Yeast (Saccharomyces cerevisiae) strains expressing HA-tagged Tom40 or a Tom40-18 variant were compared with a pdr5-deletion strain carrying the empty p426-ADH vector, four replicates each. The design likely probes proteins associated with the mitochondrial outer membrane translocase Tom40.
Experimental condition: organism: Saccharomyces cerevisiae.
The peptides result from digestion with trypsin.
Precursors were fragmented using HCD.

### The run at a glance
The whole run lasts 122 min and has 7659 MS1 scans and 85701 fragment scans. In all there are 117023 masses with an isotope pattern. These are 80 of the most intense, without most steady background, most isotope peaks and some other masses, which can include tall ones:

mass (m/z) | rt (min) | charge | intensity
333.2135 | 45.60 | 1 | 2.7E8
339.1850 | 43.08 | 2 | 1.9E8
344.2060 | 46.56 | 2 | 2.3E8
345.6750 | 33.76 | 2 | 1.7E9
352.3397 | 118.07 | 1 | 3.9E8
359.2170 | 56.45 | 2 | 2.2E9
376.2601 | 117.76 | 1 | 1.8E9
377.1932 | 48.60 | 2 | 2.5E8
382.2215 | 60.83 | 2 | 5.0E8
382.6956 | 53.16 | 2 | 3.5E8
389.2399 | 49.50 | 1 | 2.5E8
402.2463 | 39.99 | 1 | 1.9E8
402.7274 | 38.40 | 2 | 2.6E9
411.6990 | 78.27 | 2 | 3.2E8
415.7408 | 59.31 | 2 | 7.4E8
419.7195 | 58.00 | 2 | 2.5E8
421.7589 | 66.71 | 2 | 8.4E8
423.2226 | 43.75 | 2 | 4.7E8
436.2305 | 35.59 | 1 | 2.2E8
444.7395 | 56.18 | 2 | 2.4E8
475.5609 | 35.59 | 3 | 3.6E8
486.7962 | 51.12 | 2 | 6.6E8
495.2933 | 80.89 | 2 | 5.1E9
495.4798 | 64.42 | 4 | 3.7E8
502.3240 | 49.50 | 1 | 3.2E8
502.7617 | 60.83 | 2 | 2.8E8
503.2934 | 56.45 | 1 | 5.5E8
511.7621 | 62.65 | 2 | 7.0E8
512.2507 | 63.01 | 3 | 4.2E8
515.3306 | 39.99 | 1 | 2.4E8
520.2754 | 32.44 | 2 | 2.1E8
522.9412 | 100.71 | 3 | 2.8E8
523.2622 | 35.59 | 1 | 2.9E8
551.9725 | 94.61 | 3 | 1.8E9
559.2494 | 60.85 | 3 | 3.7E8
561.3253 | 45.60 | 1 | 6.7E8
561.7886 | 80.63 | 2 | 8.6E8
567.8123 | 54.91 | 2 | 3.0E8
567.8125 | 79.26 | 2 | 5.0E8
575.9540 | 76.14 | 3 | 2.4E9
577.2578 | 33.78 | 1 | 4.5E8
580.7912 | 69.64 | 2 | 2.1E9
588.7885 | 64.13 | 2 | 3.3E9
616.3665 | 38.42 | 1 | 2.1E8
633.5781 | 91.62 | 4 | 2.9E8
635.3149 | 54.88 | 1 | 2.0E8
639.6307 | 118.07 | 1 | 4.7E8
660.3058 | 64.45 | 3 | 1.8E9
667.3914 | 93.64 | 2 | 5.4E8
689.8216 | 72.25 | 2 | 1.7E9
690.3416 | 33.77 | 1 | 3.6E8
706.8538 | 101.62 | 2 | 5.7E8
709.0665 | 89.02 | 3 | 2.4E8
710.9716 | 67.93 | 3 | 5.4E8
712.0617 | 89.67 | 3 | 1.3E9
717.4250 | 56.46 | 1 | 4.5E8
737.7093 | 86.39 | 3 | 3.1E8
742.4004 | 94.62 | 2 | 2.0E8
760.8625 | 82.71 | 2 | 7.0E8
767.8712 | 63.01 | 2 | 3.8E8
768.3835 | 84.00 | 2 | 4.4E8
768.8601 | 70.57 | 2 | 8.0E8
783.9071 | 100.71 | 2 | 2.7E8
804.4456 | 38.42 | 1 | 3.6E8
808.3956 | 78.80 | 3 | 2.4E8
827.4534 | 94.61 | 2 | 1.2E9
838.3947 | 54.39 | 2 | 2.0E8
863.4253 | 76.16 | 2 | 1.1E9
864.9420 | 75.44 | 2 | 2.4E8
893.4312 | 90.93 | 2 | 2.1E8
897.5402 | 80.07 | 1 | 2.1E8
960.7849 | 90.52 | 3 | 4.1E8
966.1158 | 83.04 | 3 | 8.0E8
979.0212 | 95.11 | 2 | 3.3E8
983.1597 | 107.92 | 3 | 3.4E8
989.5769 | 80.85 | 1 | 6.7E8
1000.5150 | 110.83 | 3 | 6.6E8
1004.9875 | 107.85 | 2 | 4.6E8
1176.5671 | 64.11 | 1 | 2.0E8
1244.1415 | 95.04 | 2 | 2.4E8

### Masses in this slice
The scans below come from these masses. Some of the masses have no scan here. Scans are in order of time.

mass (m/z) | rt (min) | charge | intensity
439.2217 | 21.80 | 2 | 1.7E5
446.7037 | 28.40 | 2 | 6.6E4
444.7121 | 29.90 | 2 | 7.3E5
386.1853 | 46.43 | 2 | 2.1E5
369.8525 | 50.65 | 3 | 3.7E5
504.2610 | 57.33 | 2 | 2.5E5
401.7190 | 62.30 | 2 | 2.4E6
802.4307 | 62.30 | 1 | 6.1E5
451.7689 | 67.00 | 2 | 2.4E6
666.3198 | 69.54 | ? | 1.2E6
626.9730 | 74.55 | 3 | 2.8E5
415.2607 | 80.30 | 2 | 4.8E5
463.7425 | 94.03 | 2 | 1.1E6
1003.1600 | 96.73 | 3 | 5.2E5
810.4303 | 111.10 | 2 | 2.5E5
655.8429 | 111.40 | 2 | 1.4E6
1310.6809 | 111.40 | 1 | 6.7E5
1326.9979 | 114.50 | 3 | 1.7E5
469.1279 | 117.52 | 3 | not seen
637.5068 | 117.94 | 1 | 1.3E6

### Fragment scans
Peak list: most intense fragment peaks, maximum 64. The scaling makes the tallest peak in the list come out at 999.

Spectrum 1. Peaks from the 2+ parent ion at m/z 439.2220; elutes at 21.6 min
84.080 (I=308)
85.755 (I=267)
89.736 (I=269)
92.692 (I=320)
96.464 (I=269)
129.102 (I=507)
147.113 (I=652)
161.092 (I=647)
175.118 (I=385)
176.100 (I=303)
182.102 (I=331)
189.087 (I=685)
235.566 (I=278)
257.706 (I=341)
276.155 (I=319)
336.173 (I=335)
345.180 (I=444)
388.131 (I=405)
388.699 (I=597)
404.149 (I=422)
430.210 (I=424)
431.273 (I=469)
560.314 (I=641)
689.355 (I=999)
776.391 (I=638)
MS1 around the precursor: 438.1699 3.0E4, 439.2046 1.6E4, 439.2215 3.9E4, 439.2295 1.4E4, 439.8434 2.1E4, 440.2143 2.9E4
Top hit: TSEEQRK, 0.98
Ions assigned: 689.355 y5 | 189.087 b2 | 147.113 y1 | 161.092 a2 | 560.314 y4 | 776.391 y6 | 388.699 y6^2 | 129.102 y1-H2O | 431.273 y3 | 345.180 y5^2 | 336.173 y5-H2O^2 | 84.080 imm K-NH3

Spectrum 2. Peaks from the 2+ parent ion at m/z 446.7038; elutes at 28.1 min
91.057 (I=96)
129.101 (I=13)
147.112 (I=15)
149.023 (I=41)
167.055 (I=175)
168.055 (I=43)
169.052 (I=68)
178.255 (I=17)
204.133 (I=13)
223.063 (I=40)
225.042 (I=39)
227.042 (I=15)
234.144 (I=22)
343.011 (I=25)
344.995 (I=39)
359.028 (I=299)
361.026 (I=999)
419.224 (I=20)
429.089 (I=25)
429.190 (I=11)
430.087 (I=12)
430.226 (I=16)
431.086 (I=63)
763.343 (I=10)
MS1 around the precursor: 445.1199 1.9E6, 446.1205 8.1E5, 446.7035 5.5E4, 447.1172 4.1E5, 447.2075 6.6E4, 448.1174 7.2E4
Top hit: EGTDASQGK, 0.90
Ions assigned: 419.224 y4 | 147.112 y1 | 129.101 y1-H2O | 204.133 y2 | 763.343 y8

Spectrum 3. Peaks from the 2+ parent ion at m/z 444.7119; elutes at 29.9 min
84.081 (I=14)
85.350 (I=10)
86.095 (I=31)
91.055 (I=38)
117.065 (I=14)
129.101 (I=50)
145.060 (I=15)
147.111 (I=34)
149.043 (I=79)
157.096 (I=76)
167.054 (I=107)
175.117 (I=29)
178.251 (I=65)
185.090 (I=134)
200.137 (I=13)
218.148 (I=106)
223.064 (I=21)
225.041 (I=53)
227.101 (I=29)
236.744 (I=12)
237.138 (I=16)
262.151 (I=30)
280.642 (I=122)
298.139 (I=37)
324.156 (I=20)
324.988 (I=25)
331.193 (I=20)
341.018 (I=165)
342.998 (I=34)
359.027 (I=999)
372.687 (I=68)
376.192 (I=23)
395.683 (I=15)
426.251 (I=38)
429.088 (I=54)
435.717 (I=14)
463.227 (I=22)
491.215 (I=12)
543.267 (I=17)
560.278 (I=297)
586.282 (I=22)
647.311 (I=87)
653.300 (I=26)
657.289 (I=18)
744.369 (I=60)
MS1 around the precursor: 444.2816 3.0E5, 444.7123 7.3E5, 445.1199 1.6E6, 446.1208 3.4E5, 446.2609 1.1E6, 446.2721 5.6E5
Top hit: GSPSPSSNR, 0.99
Ions assigned: 560.278 y5 | 280.642 y5^2 | 647.311 y6 | 372.687 y7^2 | 744.369 y7 | 175.117 y1 | 376.192 y3 | 463.227 y4 | 324.156 y6^2 | 145.060 b2 | 117.065 a2

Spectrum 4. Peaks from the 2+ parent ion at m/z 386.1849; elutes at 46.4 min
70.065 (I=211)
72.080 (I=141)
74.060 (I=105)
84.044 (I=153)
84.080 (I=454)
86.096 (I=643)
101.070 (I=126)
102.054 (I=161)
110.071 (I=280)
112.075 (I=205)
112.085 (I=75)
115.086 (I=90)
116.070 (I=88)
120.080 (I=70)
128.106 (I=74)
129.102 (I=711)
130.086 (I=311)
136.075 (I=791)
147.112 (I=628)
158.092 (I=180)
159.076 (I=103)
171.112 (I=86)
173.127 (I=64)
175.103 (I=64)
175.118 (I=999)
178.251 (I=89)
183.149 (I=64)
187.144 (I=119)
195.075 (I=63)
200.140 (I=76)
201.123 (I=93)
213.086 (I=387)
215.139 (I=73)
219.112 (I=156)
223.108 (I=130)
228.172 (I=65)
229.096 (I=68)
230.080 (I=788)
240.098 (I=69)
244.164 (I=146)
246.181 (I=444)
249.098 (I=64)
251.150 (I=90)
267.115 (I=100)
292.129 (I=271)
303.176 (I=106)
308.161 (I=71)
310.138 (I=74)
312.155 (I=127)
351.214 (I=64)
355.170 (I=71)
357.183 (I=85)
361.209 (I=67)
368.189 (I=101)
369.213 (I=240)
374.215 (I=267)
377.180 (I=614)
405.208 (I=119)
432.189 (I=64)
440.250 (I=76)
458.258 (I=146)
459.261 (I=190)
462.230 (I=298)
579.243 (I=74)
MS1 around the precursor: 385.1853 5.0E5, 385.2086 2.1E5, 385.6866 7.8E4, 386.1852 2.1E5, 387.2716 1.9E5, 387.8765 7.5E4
Top hit: none found

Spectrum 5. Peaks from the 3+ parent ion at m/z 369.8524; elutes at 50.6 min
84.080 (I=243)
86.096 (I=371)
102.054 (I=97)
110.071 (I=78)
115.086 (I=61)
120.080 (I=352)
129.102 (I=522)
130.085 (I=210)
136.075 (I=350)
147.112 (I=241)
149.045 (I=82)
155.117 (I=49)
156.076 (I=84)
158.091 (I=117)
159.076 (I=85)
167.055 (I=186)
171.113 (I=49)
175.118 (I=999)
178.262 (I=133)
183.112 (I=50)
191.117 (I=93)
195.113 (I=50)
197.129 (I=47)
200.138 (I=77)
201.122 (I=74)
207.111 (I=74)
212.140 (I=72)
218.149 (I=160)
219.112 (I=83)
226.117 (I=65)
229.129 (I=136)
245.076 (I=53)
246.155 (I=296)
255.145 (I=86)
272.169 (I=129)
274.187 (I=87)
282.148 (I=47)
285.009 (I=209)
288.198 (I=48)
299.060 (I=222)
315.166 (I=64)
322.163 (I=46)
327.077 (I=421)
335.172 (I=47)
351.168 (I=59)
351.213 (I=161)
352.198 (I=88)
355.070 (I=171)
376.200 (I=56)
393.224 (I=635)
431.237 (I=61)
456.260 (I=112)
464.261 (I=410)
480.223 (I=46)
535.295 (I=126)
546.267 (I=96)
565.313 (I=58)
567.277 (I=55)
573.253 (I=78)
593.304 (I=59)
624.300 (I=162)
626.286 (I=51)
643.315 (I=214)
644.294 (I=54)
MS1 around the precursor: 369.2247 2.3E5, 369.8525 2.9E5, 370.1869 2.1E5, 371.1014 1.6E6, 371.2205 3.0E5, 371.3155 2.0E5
Top hit: AKDEEAAFAR, 0.99
Ions assigned: 175.118 y1 | 393.224 y3 | 464.261 y4 | 120.080 imm F | 246.155 y2 | 84.080 imm K-NH3 | 229.129 y2-NH3 | 535.295 y5 | 158.091 y1-NH3 | 102.054 imm E | 573.253 b5 | 200.138 b2 | 315.166 b3 | 376.200 y3-NH3 | 644.294 b6 | 626.286 b6-H2O | 183.112 b2-NH3

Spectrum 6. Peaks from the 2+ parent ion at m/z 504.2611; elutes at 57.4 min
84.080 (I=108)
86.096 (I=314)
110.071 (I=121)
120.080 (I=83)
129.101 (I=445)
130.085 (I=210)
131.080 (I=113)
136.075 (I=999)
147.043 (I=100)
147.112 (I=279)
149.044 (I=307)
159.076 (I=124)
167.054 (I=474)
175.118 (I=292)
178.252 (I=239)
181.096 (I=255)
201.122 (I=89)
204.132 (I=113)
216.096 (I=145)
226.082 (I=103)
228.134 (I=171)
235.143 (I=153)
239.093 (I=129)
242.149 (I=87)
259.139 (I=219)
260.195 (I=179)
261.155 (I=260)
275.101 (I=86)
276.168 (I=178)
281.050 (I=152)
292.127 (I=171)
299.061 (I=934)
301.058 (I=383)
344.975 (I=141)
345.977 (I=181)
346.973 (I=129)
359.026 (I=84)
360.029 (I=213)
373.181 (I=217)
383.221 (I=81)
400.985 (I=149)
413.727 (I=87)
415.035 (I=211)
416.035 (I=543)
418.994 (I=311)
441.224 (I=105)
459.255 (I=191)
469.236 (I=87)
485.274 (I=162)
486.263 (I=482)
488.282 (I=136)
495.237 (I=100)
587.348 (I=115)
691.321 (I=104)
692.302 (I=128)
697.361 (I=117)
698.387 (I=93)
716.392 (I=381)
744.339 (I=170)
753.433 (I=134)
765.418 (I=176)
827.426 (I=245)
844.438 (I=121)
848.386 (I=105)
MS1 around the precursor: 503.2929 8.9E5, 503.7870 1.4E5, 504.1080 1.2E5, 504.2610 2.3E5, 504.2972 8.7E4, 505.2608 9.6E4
Top hit: YQEVNLNK, 0.99
Ions assigned: 136.075 imm Y | 129.101 y1-H2O | 716.392 y6 | 86.096 imm L/I | 147.112 y1 | 261.155 y2 | 827.426 y7-NH3 | 130.085 y1-NH3 | 292.127 b2 | 488.282 y4 | 844.438 y7 | 587.348 y5 | 84.080 imm K-NH3 | 698.387 y6-H2O | 413.727 y7-H2O^2 | 275.101 b2-NH3

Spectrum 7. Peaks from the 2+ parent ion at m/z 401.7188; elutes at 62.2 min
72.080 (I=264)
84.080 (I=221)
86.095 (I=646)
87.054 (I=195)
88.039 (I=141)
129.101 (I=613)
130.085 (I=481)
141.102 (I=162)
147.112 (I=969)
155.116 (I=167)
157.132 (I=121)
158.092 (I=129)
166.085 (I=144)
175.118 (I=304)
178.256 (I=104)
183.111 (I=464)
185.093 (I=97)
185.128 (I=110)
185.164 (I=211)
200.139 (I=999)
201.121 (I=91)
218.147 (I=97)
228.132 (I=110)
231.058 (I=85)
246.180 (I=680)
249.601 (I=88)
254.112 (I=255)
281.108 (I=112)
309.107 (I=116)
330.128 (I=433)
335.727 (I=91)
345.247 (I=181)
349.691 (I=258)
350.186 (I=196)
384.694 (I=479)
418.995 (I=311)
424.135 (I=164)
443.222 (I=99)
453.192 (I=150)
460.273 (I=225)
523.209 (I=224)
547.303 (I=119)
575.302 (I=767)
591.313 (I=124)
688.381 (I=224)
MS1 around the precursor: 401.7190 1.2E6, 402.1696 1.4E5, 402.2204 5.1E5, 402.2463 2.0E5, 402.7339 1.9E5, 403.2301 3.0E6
Top hit: NLDDVVK, 0.99
Ions assigned: 200.139 a2 | 147.112 y1 | 575.302 y5 | 246.180 y2 | 86.095 imm L/I | 129.101 y1-H2O | 130.085 y1-NH3 | 330.128 int. DDV | 72.080 imm V | 460.273 y4 | 688.381 y6 | 84.080 imm K-NH3 | 87.054 a1 | 345.247 y3 | 88.039 imm D | 228.132 b2 | 231.058 int. DD

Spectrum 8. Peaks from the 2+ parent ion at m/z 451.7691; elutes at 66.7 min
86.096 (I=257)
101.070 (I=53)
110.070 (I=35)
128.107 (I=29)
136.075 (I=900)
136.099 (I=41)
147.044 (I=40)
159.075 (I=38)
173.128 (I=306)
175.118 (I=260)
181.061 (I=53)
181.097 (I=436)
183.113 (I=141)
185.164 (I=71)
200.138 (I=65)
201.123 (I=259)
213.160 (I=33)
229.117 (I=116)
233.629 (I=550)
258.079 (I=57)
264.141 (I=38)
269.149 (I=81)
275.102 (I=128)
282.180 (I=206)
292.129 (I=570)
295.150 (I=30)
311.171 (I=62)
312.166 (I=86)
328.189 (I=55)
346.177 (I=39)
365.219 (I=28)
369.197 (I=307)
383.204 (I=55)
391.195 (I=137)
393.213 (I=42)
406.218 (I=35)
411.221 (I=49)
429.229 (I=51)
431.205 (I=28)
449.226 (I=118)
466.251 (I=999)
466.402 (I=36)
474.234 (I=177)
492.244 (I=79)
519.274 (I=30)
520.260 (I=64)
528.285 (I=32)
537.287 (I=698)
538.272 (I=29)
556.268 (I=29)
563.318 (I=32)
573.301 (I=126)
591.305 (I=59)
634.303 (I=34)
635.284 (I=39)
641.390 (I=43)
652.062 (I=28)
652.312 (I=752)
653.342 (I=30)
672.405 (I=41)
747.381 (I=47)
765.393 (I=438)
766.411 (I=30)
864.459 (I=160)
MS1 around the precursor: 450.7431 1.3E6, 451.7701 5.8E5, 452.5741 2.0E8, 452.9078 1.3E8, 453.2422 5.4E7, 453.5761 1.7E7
Top hit: IDVTVLSR, 0.90
Ions assigned: 175.118 y1 | 201.123 a2 | 86.096 imm L/I | 229.117 b2 | 328.189 b3 | 429.229 b4 | 411.221 b4-H2O | 641.390 b6

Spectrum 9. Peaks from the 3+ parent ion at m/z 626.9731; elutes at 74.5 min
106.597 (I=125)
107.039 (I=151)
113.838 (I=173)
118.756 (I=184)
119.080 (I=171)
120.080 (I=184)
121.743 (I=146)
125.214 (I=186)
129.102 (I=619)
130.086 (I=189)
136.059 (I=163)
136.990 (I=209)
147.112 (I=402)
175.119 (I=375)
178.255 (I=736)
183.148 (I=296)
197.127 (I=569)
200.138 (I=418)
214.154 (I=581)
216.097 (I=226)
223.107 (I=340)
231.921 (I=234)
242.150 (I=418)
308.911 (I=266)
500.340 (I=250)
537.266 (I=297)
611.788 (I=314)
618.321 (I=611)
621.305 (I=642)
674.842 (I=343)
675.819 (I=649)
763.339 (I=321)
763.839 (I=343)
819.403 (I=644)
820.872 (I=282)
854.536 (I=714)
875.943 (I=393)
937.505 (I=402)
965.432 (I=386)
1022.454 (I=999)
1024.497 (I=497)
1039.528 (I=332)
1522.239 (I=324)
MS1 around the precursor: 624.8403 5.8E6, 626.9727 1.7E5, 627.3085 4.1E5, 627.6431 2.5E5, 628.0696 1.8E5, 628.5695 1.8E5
Top hit: QLLC[+71.0371]GASIGTMDADKER, 0.90
Ions assigned: 1022.454 y9 | 675.819 y13^2 | 621.305 precursor-NH3^3 | 618.321 y5 | 214.154 a2 | 242.150 b2 | 965.432 y8 | 175.119 y1 | 611.788 y11^2 | 216.097 int. GAS

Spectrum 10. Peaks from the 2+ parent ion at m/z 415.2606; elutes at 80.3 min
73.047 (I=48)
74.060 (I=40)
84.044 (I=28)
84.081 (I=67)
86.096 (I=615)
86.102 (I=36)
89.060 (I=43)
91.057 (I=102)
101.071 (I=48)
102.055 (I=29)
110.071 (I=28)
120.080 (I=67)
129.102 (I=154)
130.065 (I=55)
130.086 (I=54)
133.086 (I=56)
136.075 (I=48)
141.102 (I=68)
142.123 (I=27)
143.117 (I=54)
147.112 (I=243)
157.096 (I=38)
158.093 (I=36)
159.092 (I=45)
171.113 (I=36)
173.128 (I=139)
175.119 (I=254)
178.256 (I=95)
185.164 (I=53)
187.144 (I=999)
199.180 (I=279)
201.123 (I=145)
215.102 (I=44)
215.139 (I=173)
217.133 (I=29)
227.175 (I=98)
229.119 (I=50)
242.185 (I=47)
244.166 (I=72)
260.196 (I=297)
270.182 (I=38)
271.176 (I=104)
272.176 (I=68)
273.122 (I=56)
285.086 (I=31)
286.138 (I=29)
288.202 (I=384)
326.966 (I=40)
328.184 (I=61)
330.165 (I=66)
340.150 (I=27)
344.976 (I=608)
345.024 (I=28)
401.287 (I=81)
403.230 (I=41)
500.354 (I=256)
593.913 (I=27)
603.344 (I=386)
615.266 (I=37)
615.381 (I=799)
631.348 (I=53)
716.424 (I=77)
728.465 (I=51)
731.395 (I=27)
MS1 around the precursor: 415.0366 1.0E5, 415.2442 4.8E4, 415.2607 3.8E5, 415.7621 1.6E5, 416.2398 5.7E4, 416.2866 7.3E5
Top hit: TLDVILR, 0.99
Ions assigned: 187.144 a2 | 615.381 y5 | 86.096 imm L/I | 288.202 y2 | 199.180 int. IL-CO | 500.354 y4 | 175.119 y1 | 215.139 b2 | 201.123 int. LD-CO | 271.176 y2-NH3 | 227.175 int. IL | 401.287 y3 | 330.165 b3 | 328.184 int. LDV | 728.465 y6 | 229.119 int. LD | 215.102 int. DV | 74.060 a1 | 158.093 y1-NH3

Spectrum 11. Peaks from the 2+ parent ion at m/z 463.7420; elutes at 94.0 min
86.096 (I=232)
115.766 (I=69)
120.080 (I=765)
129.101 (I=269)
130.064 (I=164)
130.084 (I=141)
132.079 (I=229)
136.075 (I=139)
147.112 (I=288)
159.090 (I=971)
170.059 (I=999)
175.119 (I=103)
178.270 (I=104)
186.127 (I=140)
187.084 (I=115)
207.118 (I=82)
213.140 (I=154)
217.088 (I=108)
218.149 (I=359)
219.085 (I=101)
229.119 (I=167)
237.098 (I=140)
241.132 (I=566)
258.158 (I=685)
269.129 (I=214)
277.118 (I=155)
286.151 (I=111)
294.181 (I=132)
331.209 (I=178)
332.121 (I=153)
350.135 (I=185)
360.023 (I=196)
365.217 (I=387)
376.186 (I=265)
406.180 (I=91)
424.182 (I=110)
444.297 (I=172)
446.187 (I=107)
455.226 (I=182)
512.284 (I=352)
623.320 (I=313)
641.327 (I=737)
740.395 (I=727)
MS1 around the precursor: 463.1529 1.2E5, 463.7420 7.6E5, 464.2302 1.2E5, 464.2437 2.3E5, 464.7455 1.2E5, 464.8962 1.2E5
Top hit: WVEFFAK, 0.99
Ions assigned: 159.090 imm W | 120.080 imm F | 641.327 y5 | 740.395 y6 | 258.158 a2 | 365.217 y3 | 218.149 y2 | 512.284 y4 | 623.320 y5-H2O | 147.112 y1 | 129.101 y1-H2O | 376.186 int. VEF | 455.226 precursor-NH3^2 | 229.119 int. VE | 277.118 int. EF | 130.084 y1-NH3 | 286.151 b2 | 424.182 int. EFF

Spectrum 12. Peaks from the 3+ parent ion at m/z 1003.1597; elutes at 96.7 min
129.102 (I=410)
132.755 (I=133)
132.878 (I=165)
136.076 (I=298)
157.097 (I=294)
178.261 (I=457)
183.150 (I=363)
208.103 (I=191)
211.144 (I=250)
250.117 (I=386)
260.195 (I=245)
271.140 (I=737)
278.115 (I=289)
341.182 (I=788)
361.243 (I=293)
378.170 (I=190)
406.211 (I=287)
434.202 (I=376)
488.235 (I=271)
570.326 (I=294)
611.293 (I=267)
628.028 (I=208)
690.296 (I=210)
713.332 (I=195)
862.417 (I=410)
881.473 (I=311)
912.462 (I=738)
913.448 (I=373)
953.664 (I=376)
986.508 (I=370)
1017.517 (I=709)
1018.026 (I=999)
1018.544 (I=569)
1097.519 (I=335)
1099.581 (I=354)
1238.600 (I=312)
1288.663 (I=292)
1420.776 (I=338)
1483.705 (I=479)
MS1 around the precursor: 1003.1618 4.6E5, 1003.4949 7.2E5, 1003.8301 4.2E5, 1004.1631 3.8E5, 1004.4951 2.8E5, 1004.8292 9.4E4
Top hit: GVNYVDYYPLPDKPYM[+15.9949]ITASDDLTIK, 0.90
Ions assigned: 1018.026 y18^2+i | 341.182 int. PDK | 912.462 y16^2 | 271.140 b3 | 1017.517 y18^2 | 1483.705 y13 | 129.102 a2 | 434.202 b4 | 136.076 imm Y | 157.097 b2 | 361.243 y3 | 260.195 y2

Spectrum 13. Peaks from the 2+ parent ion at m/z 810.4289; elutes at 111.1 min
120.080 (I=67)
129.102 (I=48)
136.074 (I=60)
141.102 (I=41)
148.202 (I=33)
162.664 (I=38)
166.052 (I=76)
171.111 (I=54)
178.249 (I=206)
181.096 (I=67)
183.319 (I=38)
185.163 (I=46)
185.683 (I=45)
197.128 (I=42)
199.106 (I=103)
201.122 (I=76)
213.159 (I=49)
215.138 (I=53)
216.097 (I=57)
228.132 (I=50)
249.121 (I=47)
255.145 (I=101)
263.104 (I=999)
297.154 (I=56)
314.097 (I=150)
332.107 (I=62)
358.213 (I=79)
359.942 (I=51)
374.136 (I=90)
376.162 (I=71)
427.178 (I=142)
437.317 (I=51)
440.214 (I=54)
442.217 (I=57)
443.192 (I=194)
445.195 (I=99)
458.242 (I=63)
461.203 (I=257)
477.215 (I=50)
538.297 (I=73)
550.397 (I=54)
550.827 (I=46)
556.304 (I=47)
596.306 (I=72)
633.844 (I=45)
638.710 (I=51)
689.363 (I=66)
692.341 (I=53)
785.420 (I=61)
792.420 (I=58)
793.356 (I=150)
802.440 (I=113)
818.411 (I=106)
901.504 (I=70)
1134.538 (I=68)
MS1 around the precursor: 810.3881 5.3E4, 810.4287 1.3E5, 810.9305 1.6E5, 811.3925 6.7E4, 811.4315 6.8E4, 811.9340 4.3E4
Top hit: LVNTFNLPFLPTPM[+15.9949], 0.85
Ions assigned: 263.104 y2 | 461.203 y4 | 443.192 y4-H2O | 802.440 b7 | 818.411 y7 | 199.106 y2-CH4SO | 358.213 int. LPF | 166.052 y1 | 120.080 imm F | 689.363 b6 | 785.420 b7-NH3 | 216.097 int. NT | 228.132 int. NL | 213.159 b2 | 249.121 int. TF | 185.163 a2

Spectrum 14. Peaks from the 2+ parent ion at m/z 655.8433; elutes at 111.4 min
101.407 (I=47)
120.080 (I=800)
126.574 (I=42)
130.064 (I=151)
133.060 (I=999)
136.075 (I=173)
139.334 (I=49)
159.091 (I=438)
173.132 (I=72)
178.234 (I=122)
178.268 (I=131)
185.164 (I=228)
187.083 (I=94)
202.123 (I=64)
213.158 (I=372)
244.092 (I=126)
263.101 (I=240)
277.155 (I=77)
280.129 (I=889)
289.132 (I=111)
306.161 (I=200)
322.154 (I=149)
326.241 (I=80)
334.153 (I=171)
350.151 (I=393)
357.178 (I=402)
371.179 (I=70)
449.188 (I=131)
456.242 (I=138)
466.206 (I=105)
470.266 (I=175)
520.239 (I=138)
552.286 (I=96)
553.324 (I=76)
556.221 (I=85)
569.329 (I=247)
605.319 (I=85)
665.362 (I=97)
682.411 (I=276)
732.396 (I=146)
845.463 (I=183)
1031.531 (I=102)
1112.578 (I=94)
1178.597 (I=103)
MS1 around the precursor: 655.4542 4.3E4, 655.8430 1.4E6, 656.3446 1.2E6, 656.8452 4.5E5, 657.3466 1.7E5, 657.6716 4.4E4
Top hit: VLLDQIYWFN, 0.99
Ions assigned: 133.060 y1 | 280.129 y2 | 120.080 imm F | 159.091 imm W | 357.178 int. LDQ | 350.151 int. YW | 213.158 b2 | 682.411 b6 | 569.329 b5 | 263.101 y2-NH3 | 185.164 a2 | 306.161 int. WF-CO | 845.463 b7 | 136.075 imm Y | 334.153 int. WF | 322.154 int. YW-CO | 520.239 int. DQIY | 244.092 int. DQ | 466.206 y3 | 326.241 b3 | 277.155 int. IY

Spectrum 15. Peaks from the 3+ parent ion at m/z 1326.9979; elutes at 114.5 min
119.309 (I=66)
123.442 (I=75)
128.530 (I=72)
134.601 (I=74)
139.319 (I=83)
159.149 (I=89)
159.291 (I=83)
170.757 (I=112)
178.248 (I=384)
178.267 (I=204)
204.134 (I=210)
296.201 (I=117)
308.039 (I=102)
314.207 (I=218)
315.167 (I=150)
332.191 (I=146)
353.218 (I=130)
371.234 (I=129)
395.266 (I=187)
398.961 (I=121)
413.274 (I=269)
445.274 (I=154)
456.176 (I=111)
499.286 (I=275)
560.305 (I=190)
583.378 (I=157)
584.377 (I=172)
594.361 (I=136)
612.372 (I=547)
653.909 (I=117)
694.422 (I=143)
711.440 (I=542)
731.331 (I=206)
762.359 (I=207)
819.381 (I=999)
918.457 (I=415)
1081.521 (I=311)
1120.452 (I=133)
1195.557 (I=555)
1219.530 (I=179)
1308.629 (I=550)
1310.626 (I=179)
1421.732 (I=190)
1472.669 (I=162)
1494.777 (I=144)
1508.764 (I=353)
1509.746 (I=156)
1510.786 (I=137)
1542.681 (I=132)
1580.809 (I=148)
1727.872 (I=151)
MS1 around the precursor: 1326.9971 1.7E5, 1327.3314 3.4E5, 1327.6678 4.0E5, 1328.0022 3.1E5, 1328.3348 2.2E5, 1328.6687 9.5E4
Top hit: VAQSLIVPTNTGNMYTASVYAAFASLLNYVGSDDLQGK, 0.90
Ions assigned: 819.381 y8 | 1195.557 y11 | 1308.629 y12 | 612.372 b6 | 711.440 b7 | 918.457 y9 | 1508.764 y14 | 1081.521 y10 | 499.286 b5 | 413.274 int. SLIV | 314.207 int. SLI | 204.134 y2 | 762.359 y7 | 560.305 y5 | 1421.732 y13 | 584.377 a6 | 445.274 y4 | 315.167 y3-NH3 | 332.191 y3 | 694.422 b7-NH3 | 594.361 b6-H2O

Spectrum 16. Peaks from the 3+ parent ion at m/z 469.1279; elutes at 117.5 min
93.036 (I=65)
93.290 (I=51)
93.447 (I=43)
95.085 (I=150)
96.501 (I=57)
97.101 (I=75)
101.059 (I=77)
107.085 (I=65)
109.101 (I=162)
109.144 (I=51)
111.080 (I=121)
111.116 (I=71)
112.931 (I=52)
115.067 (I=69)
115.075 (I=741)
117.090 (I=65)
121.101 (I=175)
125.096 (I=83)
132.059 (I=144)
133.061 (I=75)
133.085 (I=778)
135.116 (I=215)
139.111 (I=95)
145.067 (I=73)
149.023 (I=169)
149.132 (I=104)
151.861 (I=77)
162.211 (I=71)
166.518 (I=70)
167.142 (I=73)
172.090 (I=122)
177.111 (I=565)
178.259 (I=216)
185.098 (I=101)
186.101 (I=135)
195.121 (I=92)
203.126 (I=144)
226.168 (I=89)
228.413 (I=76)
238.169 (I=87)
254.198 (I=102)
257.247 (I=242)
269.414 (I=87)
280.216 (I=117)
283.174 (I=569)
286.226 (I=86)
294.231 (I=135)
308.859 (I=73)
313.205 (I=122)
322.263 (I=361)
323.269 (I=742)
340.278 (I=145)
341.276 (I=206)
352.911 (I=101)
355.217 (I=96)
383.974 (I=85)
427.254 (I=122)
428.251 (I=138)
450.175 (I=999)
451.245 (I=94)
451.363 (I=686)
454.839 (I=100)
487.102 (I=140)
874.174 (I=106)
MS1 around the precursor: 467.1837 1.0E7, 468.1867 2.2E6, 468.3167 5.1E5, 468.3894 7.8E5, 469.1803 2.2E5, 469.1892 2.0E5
Top hit: unknown

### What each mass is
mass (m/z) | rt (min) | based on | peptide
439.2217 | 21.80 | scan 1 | TSEEQRK
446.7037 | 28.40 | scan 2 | EGTDASQGK
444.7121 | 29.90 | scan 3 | GSPSPSSNR
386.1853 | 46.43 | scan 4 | unlabelled
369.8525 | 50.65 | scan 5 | AKDEEAAFAR
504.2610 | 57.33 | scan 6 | YQEVNLNK
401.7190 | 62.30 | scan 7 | NLDDVVK
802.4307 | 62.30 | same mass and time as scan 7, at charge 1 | NLDDVVK
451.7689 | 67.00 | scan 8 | IDVTVLSR
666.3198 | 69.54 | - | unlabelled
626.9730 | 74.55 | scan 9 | QLLC[+71.0371]GASIGTMDADKER
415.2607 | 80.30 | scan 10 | TLDVILR
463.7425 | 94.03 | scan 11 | WVEFFAK
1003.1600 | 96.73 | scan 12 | GVNYVDYYPLPDKPYM[+15.9949]ITASDDLTIK
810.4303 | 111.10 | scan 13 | LVNTFNLPFLPTPM[+15.9949]
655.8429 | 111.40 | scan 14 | VLLDQIYWFN
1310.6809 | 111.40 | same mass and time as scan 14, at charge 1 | VLLDQIYWFN
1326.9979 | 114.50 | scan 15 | VAQSLIVPTNTGNMYTASVYAAFASLLNYVGSDDLQGK
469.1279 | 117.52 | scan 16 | unlabelled
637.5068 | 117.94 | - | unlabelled